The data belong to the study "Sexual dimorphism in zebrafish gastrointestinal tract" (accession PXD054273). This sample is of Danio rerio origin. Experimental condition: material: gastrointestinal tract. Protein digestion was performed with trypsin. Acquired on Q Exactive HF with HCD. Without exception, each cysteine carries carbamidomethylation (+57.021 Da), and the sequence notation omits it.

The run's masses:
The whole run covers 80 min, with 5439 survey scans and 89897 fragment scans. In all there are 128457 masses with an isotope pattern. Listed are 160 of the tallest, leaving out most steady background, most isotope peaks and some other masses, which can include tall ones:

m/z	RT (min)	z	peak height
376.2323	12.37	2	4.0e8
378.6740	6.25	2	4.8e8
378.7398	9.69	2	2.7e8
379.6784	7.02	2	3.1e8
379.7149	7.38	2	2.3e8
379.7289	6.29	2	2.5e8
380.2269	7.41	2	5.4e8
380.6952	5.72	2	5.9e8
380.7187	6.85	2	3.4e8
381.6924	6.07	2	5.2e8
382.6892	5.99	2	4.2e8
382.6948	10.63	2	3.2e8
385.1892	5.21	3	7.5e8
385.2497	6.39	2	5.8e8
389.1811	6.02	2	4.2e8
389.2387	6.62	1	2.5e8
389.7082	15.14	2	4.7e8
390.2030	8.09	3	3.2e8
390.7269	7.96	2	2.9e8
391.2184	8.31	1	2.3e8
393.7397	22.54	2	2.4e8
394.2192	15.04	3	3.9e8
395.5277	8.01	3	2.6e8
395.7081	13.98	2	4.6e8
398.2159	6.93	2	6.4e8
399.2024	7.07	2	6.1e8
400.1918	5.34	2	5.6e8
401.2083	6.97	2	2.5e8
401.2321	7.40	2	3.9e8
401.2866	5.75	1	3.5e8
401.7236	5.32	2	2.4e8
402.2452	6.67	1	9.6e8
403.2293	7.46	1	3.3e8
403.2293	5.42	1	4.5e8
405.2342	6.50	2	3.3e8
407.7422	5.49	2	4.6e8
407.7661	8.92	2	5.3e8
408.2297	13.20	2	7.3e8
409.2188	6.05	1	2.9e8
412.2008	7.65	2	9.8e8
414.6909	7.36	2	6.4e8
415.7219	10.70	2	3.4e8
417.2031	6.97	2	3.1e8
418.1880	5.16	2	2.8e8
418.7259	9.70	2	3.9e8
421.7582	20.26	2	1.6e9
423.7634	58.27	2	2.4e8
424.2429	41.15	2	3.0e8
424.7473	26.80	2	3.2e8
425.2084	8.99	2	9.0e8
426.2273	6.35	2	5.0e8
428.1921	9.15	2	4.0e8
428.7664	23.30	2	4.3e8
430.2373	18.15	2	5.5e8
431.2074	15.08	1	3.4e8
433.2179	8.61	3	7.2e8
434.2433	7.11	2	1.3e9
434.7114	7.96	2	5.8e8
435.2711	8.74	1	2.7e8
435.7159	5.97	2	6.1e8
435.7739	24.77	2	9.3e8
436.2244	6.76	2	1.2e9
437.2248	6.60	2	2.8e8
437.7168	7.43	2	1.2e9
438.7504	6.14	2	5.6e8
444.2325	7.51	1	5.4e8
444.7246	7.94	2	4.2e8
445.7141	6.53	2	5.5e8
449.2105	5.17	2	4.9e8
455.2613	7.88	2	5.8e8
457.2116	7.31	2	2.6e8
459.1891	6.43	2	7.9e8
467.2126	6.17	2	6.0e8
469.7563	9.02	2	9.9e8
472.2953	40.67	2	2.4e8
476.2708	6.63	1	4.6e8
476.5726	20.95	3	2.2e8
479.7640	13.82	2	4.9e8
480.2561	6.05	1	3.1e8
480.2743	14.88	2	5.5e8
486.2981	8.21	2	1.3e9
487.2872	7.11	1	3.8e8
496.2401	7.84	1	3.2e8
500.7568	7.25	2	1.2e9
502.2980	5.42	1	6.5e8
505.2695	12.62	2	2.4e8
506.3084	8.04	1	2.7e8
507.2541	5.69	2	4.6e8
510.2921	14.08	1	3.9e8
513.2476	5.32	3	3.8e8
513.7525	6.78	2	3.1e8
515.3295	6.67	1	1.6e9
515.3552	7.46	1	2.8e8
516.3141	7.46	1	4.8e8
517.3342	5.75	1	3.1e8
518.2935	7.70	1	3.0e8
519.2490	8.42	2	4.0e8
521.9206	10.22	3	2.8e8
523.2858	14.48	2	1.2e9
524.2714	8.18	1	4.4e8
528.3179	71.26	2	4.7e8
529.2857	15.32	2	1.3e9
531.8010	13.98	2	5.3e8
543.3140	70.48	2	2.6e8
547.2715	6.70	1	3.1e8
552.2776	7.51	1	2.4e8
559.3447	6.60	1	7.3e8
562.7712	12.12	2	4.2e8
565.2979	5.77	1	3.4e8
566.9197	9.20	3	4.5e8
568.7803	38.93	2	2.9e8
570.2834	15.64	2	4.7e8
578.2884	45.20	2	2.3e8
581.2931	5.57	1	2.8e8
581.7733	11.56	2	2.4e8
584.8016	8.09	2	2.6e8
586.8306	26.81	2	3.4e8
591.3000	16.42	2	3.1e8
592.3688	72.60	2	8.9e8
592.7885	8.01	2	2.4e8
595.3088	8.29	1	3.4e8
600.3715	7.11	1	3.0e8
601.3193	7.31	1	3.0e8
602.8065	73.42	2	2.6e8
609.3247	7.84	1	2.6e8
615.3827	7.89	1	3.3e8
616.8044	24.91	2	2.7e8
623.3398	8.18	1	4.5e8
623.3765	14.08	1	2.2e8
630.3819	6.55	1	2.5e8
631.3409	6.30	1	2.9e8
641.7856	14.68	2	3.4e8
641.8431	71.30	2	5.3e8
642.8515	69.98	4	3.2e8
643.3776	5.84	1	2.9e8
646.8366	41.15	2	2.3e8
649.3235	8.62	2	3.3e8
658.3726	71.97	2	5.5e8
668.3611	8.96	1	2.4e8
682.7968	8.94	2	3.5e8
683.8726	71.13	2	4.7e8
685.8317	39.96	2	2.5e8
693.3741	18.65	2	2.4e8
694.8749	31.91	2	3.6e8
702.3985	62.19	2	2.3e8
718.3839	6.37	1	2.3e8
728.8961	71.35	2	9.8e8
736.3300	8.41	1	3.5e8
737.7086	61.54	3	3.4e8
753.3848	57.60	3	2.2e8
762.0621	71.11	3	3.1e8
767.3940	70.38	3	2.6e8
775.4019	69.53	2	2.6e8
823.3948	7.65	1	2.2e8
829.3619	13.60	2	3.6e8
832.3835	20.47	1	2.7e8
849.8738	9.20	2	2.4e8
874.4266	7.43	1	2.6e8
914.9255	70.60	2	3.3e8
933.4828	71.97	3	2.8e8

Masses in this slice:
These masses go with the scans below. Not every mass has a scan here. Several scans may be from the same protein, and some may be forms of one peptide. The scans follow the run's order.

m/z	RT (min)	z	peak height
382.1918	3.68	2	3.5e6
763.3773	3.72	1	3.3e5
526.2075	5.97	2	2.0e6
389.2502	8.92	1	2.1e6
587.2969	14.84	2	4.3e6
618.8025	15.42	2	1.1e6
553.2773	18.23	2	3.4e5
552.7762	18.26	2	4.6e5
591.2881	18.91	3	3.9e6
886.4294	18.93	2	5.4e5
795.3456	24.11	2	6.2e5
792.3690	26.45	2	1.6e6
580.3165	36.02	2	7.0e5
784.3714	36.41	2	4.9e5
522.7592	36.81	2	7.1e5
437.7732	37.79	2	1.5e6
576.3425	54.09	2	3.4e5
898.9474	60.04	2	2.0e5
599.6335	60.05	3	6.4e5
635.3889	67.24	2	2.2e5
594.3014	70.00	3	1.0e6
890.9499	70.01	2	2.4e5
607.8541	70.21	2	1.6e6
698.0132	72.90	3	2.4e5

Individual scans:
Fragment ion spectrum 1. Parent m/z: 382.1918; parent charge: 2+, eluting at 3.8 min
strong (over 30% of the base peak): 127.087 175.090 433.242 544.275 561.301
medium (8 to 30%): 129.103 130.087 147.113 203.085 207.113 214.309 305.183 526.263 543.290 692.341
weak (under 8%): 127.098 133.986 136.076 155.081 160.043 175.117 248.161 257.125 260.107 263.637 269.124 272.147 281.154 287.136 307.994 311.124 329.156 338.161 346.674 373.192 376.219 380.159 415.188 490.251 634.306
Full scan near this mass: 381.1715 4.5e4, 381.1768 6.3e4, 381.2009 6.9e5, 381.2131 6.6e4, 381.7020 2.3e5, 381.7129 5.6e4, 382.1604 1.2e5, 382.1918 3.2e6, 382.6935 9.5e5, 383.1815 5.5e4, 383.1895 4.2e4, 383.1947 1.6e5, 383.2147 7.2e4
Best candidate: AMQGAGTK 99%
Protein: Annexin (anxa11b, A0A8M1PC84)
Peak identities: y(1)-18 (129.103), y(1)-17 (130.087), y(1) (147.113), a(2) (175.090), b(2) (203.085), y(2) (248.161), internal-QGA (257.125), internal-MQ (260.107), y(6)-18^2 (272.147), y(6)^2 (281.154), internal-GAGT (287.136), y(3) (305.183), y(7)-17^2 (338.161), y(7)^2 (346.674), precursor-18^2 (373.192), y(4) (376.219), y(5) (433.242), y(6)-18 (543.290), y(6)-17 (544.275), y(6) (561.301), y(7) (692.341)

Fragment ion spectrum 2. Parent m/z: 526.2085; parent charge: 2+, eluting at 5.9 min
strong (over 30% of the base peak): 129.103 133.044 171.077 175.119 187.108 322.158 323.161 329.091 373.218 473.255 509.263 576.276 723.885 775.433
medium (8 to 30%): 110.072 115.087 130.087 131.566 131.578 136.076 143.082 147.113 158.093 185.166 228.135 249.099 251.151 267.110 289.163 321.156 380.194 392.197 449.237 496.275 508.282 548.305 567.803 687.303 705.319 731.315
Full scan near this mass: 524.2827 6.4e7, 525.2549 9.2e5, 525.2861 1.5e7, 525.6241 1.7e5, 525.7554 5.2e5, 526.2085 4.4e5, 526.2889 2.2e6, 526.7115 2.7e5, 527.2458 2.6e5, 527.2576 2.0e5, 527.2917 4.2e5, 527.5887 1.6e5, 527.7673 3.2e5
Best candidate: EGCEGTENR 85%; else none of these 15%
Protein: Probable N-acetyltransferase 14 (nat14, Q0P4A4)
Peak identities: imm. C(cam) (133.044), y(1)-17 (158.093), y(1) (175.119), y(2) (289.163), b(3)-18 (329.091), y(5) (576.276), y(6)-18 (687.303), y(6) (705.319)

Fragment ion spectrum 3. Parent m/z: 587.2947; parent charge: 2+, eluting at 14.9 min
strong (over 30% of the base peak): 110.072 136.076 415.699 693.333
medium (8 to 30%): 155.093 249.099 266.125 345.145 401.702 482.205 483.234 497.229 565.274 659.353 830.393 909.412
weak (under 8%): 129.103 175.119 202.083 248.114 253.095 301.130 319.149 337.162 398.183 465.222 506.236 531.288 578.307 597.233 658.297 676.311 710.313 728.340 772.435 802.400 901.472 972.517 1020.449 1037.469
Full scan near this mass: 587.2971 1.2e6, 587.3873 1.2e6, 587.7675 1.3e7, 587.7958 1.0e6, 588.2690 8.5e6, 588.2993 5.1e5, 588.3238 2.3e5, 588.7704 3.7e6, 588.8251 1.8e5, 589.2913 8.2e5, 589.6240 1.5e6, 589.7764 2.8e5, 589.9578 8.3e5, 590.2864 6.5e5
Best candidate: SNAEIQEINR 90%
Protein: Annexin (anxa11b, A0A8M1PC84)
Peak identities: y(1) (175.119), b(2) (202.083), b(5)-18 (497.229), y(4) (531.288), y(5) (659.353), y(6) (772.435), y(7) (901.472), y(8) (972.517)

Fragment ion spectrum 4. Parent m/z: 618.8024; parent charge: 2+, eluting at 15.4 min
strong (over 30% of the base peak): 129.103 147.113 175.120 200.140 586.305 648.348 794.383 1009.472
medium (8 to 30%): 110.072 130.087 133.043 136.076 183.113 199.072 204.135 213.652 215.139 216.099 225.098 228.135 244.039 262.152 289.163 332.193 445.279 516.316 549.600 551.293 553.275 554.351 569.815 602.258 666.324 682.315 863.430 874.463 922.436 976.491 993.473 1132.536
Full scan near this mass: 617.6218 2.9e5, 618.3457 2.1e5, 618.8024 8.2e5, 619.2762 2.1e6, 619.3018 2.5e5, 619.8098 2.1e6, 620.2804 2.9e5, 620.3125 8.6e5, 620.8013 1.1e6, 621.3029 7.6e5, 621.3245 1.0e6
Best candidate: NLSQQDYVNR 99%
Protein: VPS35 endosomal protein-sorting factor-like (vps35l, A4VCH4)
Peak identities: imm. Y (136.076), y(1) (175.120), a(2) (200.140), internal-SQ (216.099), b(2) (228.135), y(2) (289.163), y(4) (551.293), b(5)-18 (553.275), y(5) (666.324), y(6) (794.383), y(7) (922.436), y(8) (1009.472)

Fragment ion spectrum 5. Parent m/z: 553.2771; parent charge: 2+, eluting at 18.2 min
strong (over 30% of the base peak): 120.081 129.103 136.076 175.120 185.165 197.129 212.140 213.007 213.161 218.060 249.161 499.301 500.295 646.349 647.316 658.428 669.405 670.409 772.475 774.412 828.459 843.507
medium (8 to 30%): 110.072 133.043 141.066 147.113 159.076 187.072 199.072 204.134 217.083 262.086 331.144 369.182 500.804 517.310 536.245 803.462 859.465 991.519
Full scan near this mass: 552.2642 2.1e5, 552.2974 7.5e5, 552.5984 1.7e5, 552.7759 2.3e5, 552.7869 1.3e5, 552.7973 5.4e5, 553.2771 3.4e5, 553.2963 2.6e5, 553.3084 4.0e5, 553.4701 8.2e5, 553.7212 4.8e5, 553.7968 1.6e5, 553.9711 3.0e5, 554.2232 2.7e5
Best candidate: CGIQETLQR picked at isotope +1 99%
Protein: VPS35 endosomal protein-sorting factor-like (vps35l, A4VCH4)
Peak identities: a(1) (133.043), y(1) (175.120), b(2) (218.060), b(3) (331.144), y(4)-18 (499.301), y(4) (517.310), y(5) (646.349), y(6) (774.412)

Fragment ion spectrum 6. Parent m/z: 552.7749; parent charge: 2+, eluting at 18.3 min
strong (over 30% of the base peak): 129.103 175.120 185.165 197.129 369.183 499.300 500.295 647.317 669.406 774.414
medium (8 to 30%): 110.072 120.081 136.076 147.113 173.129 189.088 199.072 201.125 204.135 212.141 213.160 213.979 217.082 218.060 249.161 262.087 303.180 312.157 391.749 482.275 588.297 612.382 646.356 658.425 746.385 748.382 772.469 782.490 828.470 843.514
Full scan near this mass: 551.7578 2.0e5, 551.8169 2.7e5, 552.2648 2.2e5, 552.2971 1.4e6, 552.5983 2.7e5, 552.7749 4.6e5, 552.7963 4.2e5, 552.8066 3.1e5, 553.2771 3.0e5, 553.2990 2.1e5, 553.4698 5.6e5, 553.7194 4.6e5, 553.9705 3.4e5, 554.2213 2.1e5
Best candidate: CGIQETLQR 70%; else none of these 30%
Protein: VPS35 endosomal protein-sorting factor-like (vps35l, A4VCH4), if the peptide is right
Peak identities: y(1) (175.120), b(2) (218.060), y(2) (303.180), y(4)-18 (499.300), y(5) (646.356), y(6) (774.414)

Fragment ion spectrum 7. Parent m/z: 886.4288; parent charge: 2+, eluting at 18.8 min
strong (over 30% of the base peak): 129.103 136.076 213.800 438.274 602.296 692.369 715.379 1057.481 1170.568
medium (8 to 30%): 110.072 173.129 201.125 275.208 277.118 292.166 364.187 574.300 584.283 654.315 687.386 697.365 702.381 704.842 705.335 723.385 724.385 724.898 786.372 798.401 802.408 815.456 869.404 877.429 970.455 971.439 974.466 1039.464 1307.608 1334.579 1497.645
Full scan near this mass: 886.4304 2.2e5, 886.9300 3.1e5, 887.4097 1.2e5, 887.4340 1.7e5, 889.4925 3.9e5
Best candidate: SLYTHISGDTSGDYKK 99%
Protein: Annexin (anxa11b, A0A8M1PC84)
Peak identities: imm. H (110.072), y(1)-18 (129.103), imm. Y (136.076), a(2) (173.129), b(2) (201.125), y(2) (275.208), internal-YK (292.166), b(3) (364.187), y(3) (438.274), a(5) (574.300), b(5)-18 (584.283), b(5) (602.296), y(12)^2 (654.315), a(6) (687.386), y(6) (697.365), y(13)^2 (704.842), b(6) (715.379), y(14)^2 (786.372), y(7) (798.401), b(7) (802.408), precursor-18^2 (877.429), y(9) (970.455), b(9) (974.466), y(10)-18 (1039.464), y(10) (1057.481), y(11) (1170.568), y(12) (1307.608), b(13) (1334.579), b(14) (1497.645)

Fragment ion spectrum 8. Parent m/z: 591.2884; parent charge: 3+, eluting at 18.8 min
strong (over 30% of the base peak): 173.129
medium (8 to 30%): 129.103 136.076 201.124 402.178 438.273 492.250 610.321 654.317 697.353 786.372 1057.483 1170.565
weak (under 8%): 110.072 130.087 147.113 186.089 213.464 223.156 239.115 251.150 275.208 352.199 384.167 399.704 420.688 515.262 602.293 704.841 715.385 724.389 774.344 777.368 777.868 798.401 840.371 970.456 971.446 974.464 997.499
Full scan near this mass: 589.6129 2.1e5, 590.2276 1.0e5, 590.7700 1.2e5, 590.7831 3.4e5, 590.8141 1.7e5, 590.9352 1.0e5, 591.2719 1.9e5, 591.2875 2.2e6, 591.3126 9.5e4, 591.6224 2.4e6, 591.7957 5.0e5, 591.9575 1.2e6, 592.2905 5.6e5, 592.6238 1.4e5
Same neutral mass as scan 7, at another charge and at about the same time. Recurring here: scan 7's y(6), y(7), y(9), y(10), y(11), y(12)^2, y(13)^2 and y(14)^2.
Best candidate: SLYTHISGDTSGDYKK 99%
Protein: Annexin (anxa11b, A0A8M1PC84)
Peak identities: imm. H (110.072), y(1)-18 (129.103), y(1)-17 (130.087), imm. Y (136.076), y(1) (147.113), a(2) (173.129), b(2) (201.124), internal-HI-28 (223.156), internal-TH (239.115), internal-HI (251.150), y(2) (275.208), internal-THI (352.199), internal-YTH-18 (384.167), y(7)^2 (399.704), internal-YTH (402.178), y(3) (438.273), internal-LYTH (515.262), b(5) (602.293), y(5) (610.321), y(12)^2 (654.317), y(6) (697.353), y(13)^2 (704.841), b(6) (715.385), y(14)-18^2 (777.368), y(14)-18^2 13C (777.868), y(14)^2 (786.372), y(7) (798.401), y(9) (970.456), b(9) (974.464), y(10) (1057.483), y(11) (1170.565)

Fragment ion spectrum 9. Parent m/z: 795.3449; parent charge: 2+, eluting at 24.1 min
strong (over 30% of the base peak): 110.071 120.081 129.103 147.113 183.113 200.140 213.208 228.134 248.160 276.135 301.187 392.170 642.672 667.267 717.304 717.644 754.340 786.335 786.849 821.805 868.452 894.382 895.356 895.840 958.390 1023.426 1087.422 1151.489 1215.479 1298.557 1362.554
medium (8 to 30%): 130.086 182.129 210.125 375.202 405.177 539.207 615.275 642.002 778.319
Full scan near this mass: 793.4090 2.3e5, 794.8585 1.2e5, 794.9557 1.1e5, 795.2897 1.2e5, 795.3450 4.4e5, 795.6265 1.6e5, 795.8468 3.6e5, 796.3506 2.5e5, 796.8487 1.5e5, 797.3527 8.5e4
Best candidate: QVFQEYQQM(ox)CGR 99%
Protein: Annexin (anxa11b, A0A8M1PC84)
Peak identities: imm. F (120.081), a(2) (200.140), b(2)-18 (210.125), b(2) (228.134), internal-FQ (276.135), b(3) (375.202), y(3) (392.170), internal-FQE (405.177), y(4) (539.207), b(5)-17 (615.275), y(5) (667.267), precursor-18^2 (786.335), y(7)-64 (894.382), y(7) (958.390), y(8)-64 (1023.426), y(8) (1087.422), y(9)-64 (1151.489), y(9) (1215.479), y(10)-64 (1298.557), y(10) (1362.554)

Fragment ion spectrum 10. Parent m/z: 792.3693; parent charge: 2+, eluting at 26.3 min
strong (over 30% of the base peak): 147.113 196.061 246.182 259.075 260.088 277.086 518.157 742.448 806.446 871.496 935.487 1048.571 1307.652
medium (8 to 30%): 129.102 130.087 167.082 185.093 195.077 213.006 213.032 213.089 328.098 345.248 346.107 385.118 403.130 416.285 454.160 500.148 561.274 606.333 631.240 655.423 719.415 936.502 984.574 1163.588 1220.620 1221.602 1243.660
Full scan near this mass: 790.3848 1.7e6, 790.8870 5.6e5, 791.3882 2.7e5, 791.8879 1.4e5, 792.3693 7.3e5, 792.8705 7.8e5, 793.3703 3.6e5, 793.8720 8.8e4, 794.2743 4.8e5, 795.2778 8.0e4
Best candidate: EM(ox)SGDLESGM(ox)VAVVK 99%
Protein: Annexin (anxa11b, A0A8M1PC84)
Peak identities: y(1)-18 (129.102), y(1)-17 (130.087), y(1) (147.113), b(2)-64 (213.089), y(2) (246.182), b(2)-18 (259.075), internal-SGD (260.088), b(2) (277.086), y(3) (345.248), b(3)-18 (346.107), b(4)-18 (403.130), y(4) (416.285), b(5)-18 (518.157), b(6)-18 (631.240), y(7) (719.415), y(8)-64 (742.448), y(8) (806.446), y(9) (935.487), y(10)-64 (984.574), y(10) (1048.571), y(11) (1163.588), y(12) (1220.620), y(13)-64 (1243.660), y(13) (1307.652)

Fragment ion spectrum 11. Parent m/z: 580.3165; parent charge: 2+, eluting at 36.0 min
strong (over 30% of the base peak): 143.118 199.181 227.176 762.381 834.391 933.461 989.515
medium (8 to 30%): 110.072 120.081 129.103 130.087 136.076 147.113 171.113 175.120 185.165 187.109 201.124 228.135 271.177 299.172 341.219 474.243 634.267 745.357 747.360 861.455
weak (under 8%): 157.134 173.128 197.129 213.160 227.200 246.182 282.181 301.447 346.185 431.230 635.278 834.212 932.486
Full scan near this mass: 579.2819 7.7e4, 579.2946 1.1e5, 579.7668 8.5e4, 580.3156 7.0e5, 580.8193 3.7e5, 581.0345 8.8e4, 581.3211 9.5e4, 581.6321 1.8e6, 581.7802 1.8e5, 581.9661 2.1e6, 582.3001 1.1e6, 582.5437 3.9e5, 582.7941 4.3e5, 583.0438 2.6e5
Best candidate: LLVSLCQGNR 99%
Protein: Annexin (anxa11b, A0A8M1PC84)
Peak identities: internal-SL-28 (173.128), y(1) (175.120), internal-LV-28 (185.165), internal-VS (187.109), a(2) (199.181), internal-SL (201.124), internal-LV (213.160), b(2) (227.176), y(3) (346.185), y(4) (474.243), y(6) (747.360), y(7) (834.391), y(8) (933.461)

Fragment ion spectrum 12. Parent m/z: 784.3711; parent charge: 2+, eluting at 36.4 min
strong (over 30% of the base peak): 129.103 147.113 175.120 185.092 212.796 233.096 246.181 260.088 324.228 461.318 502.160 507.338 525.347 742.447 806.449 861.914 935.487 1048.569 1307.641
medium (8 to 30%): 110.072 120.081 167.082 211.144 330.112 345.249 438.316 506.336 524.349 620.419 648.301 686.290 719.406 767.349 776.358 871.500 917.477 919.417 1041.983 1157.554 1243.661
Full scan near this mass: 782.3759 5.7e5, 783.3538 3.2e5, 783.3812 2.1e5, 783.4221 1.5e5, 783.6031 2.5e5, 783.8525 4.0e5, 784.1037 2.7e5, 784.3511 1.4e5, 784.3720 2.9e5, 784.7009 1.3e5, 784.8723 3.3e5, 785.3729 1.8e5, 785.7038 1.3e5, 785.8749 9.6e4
Compared with scan 10, the neutral mass is about 16.00 Da lighter. Shared peaks include scan 10's y(1), y(2), y(3), y(7), y(8), y(9), y(10) and y(13).
Best candidate: EMSGDLESGM(ox)VAVVK 99%
Protein: Annexin (anxa11b, A0A8M1PC84)
Peak identities: y(1)-18 (129.103), y(1) (147.113), a(2) (233.096), y(2) (246.181), internal-SGD (260.088), b(3)-18 (330.112), y(3) (345.249), b(5)-18 (502.160), y(7) (719.406), y(8)-64 (742.447), y(8) (806.449), y(9)-18 (917.477), y(9) (935.487), y(10) (1048.569), y(13) (1307.641)

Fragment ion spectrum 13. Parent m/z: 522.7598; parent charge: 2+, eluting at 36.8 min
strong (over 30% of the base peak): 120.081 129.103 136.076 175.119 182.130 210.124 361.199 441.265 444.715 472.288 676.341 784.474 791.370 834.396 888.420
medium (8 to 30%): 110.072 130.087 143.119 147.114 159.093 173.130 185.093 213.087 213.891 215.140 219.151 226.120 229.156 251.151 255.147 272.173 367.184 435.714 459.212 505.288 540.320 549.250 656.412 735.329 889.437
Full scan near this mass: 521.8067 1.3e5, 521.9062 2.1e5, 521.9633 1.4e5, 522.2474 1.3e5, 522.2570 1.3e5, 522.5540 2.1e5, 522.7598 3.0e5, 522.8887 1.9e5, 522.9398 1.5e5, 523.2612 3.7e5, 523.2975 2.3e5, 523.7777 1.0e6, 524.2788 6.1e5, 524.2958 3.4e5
Best candidate: none found

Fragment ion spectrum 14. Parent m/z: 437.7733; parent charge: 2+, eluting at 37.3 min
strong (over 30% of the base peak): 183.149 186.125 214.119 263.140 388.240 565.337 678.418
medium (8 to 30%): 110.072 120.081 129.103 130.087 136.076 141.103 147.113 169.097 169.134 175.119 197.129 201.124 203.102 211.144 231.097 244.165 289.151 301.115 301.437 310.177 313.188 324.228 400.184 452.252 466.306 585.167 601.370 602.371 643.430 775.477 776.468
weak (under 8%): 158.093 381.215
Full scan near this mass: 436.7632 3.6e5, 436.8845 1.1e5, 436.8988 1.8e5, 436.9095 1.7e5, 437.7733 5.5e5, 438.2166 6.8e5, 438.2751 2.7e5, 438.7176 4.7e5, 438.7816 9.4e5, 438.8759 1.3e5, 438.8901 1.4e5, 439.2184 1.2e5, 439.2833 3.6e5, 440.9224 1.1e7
Best candidate: VPLLAAYK 99%
Protein: Annexin (anxa11b, A0A8M1PC84)
Peak identities: y(1)-18 (129.103), y(1)-17 (130.087), imm. Y (136.076), y(1) (147.113), a(2) (169.134), b(2) (197.129), y(2) (310.177), internal-PLL (324.228), y(3) (381.215), y(7)^2 (388.240), y(4) (452.252), internal-PLLAA (466.306), y(5) (565.337), y(6) (678.418), y(7) (775.477)

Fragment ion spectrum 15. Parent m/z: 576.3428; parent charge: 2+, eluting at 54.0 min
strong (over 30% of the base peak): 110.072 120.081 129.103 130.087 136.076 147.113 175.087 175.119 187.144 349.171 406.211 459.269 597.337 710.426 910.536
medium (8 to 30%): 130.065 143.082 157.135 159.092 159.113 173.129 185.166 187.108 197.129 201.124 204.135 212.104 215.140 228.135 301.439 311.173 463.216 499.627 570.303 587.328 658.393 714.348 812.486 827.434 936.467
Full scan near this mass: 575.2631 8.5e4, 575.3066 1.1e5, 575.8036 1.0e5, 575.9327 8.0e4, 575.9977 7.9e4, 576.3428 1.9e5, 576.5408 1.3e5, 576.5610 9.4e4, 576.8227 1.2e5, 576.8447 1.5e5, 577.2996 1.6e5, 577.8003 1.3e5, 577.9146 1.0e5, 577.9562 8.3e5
Best candidate: AAVSILPEVPR 99%
Protein: VPS35 endosomal protein-sorting factor-like (vps35l, A4VCH4)
Peak identities: b(2) (143.082), y(1) (175.119), b(4)-18 (311.173), y(5) (597.337), y(6) (710.426), y(8) (910.536)

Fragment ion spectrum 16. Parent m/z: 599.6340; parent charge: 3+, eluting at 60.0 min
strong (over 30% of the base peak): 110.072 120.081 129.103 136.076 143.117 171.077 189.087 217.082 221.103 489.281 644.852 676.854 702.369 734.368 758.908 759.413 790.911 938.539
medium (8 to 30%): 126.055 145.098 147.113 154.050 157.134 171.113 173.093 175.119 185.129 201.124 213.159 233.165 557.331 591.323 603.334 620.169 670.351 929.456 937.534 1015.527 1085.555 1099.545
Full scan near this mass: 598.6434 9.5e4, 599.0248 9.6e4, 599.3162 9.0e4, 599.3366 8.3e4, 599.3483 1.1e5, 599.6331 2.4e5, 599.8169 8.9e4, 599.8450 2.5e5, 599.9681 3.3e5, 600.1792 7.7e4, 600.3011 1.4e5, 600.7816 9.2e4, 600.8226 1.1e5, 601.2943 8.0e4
Best candidate: SELDM(ox)LDIRQEYLR 90%
Protein: Annexin (anxa11b, A0A8M1PC84)
Peak identities: imm. Y (136.076), y(1) (175.119), a(2) (189.087), b(2) (217.082), y(7)^2 (489.281), y(9)^2 (603.334), y(10)-64^2 (644.852), y(10)^2 (676.854), y(11)-64^2 (702.369), y(11)^2 (734.368), y(12)-64^2 (758.908), y(12)-64^2 13C (759.413), y(12)^2 (790.911)

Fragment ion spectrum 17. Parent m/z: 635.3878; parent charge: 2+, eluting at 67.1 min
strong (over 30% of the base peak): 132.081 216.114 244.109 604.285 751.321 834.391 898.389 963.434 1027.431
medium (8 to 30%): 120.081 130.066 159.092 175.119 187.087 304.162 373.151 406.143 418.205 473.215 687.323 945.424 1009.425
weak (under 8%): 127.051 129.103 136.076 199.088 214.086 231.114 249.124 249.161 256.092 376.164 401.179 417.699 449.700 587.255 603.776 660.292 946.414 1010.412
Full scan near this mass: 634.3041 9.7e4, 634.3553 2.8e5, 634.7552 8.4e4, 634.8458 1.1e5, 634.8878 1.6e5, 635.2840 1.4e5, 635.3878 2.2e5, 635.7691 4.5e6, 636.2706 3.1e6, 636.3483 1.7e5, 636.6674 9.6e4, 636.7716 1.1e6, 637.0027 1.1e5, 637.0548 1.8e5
Best candidate: unassigned

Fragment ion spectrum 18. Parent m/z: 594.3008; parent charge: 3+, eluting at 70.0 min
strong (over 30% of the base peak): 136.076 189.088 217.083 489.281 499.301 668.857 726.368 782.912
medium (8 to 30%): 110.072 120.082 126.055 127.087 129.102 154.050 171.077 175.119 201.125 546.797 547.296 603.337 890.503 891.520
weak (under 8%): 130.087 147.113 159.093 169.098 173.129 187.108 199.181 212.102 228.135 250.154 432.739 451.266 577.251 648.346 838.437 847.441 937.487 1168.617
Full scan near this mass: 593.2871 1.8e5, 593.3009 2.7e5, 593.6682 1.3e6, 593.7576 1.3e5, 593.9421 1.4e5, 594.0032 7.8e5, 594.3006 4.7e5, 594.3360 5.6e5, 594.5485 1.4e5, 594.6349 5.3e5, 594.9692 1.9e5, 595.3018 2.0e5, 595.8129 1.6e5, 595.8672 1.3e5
Relative to scan 16, this peptide measures about 16.00 Da lighter. Recurring here: scan 16's b(2), y(1), y(7)^2 and y(9)^2. Moved by the same mass, divided by the ion's charge: that scan's y(10)^2 to 668.857, y(11)^2 to 726.368, y(12)^2 to 782.912.
Best candidate: SELDMLDIRQEYLR 99%
Protein: Annexin (anxa11b, A0A8M1PC84)
Peak identities: imm. Y (136.076), y(1) (175.119), a(2) (189.088), b(2) (217.083), y(6)^2 (432.739), y(3) (451.266), y(7)^2 (489.281), y(8)^2 (546.797), y(8)^2 13C (547.296), y(9)^2 (603.337), y(10)^2 (668.857), y(11)^2 (726.368), y(12)^2 (782.912), y(13)-18^2 (838.437), y(13)^2 (847.441)

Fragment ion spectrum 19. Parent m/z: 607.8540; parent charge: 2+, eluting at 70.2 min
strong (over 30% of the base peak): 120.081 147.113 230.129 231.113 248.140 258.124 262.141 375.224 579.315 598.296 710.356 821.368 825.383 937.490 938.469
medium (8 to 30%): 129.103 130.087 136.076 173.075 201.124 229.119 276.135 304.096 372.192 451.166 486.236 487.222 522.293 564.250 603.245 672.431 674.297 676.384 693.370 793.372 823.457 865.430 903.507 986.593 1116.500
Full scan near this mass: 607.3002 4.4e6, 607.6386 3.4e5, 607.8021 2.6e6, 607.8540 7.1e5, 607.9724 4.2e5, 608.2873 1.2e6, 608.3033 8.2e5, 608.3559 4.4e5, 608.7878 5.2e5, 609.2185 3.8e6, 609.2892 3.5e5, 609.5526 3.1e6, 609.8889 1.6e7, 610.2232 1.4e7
Best candidate: EVNTVLADIIK 90%
Protein: VPS35 endosomal protein-sorting factor-like (vps35l, A4VCH4)
Peak identities: y(1)-18 (129.103), y(1)-17 (130.087), y(1) (147.113), a(2) (201.124), b(2) (229.119), y(6) (672.431), b(8)-17 (825.383), b(9)-18 (937.490), b(9)-17 (938.469), y(9) (986.593)

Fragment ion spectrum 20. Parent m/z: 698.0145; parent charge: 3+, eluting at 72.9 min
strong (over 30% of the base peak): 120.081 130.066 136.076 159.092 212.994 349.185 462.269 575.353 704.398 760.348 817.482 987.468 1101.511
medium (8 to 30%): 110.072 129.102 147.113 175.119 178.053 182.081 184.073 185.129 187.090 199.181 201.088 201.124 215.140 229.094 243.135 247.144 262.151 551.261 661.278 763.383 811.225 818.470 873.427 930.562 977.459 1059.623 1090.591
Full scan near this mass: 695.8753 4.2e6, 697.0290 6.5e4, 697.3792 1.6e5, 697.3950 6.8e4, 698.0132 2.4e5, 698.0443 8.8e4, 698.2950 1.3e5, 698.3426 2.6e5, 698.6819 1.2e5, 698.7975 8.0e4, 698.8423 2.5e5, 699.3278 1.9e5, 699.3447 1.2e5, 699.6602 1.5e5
Best candidate: EAISGAGTDEACLIEILSSR 99%
Protein: Annexin (anxa11b, A0A8M1PC84)
Peak identities: y(1) (175.119), b(2) (201.088), y(2) (262.151), y(3) (349.185), y(4) (462.269), y(5) (575.353), y(6) (704.398), y(7) (817.482), y(8) (930.562), y(9) (1090.591)

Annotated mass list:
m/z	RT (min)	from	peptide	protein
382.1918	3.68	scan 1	AMQGAGTK	anxa11b
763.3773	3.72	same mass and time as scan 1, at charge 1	AMQGAGTK	anxa11b
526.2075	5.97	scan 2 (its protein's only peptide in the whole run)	EGCEGTENR	nat14 (rests on one peptide)
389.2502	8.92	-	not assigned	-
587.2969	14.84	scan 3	SNAEIQEINR	anxa11b
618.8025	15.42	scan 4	NLSQQDYVNR	vps35l
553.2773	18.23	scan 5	CGIQETLQR picked at isotope +1	vps35l
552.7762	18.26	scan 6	CGIQETLQR (uncertain)	vps35l, if the peptide is right
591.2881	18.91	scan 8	SLYTHISGDTSGDYKK	anxa11b
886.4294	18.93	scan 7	SLYTHISGDTSGDYKK	anxa11b
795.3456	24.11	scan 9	QVFQEYQQM(ox)CGR	anxa11b
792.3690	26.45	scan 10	EM(ox)SGDLESGM(ox)VAVVK	anxa11b
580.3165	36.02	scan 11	LLVSLCQGNR	anxa11b
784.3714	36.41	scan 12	EMSGDLESGM(ox)VAVVK	anxa11b
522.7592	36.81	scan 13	not assigned	-
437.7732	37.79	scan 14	VPLLAAYK	anxa11b
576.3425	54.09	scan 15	AAVSILPEVPR	vps35l
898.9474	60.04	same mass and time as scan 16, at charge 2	SELDM(ox)LDIRQEYLR	anxa11b
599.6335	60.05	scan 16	SELDM(ox)LDIRQEYLR	anxa11b
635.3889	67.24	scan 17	not assigned	-
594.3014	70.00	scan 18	SELDMLDIRQEYLR	anxa11b
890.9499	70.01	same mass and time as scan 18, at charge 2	SELDMLDIRQEYLR	anxa11b
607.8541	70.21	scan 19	EVNTVLADIIK	vps35l
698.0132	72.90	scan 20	EAISGAGTDEACLIEILSSR	anxa11b

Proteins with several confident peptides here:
- Scans 1, 3, 7, 8, 9, 10, 11, 12, 14, 16, 18 and 20: 9 peptides of Annexin (anxa11b, A0A8M1PC84). These scans cover residues 216-223, 263-292, 317-326, 373-384, 393-407, 423-430, 442-455 and 460-475 of its 485 residues.
- Scans 4, 5, 15 and 19: 4 peptides of VPS35 endosomal protein-sorting factor-like (vps35l, A4VCH4). These scans cover residues 179-188, 310-318, 521-531 and 747-757 of its 963 residues. Scan 6 may belong here too.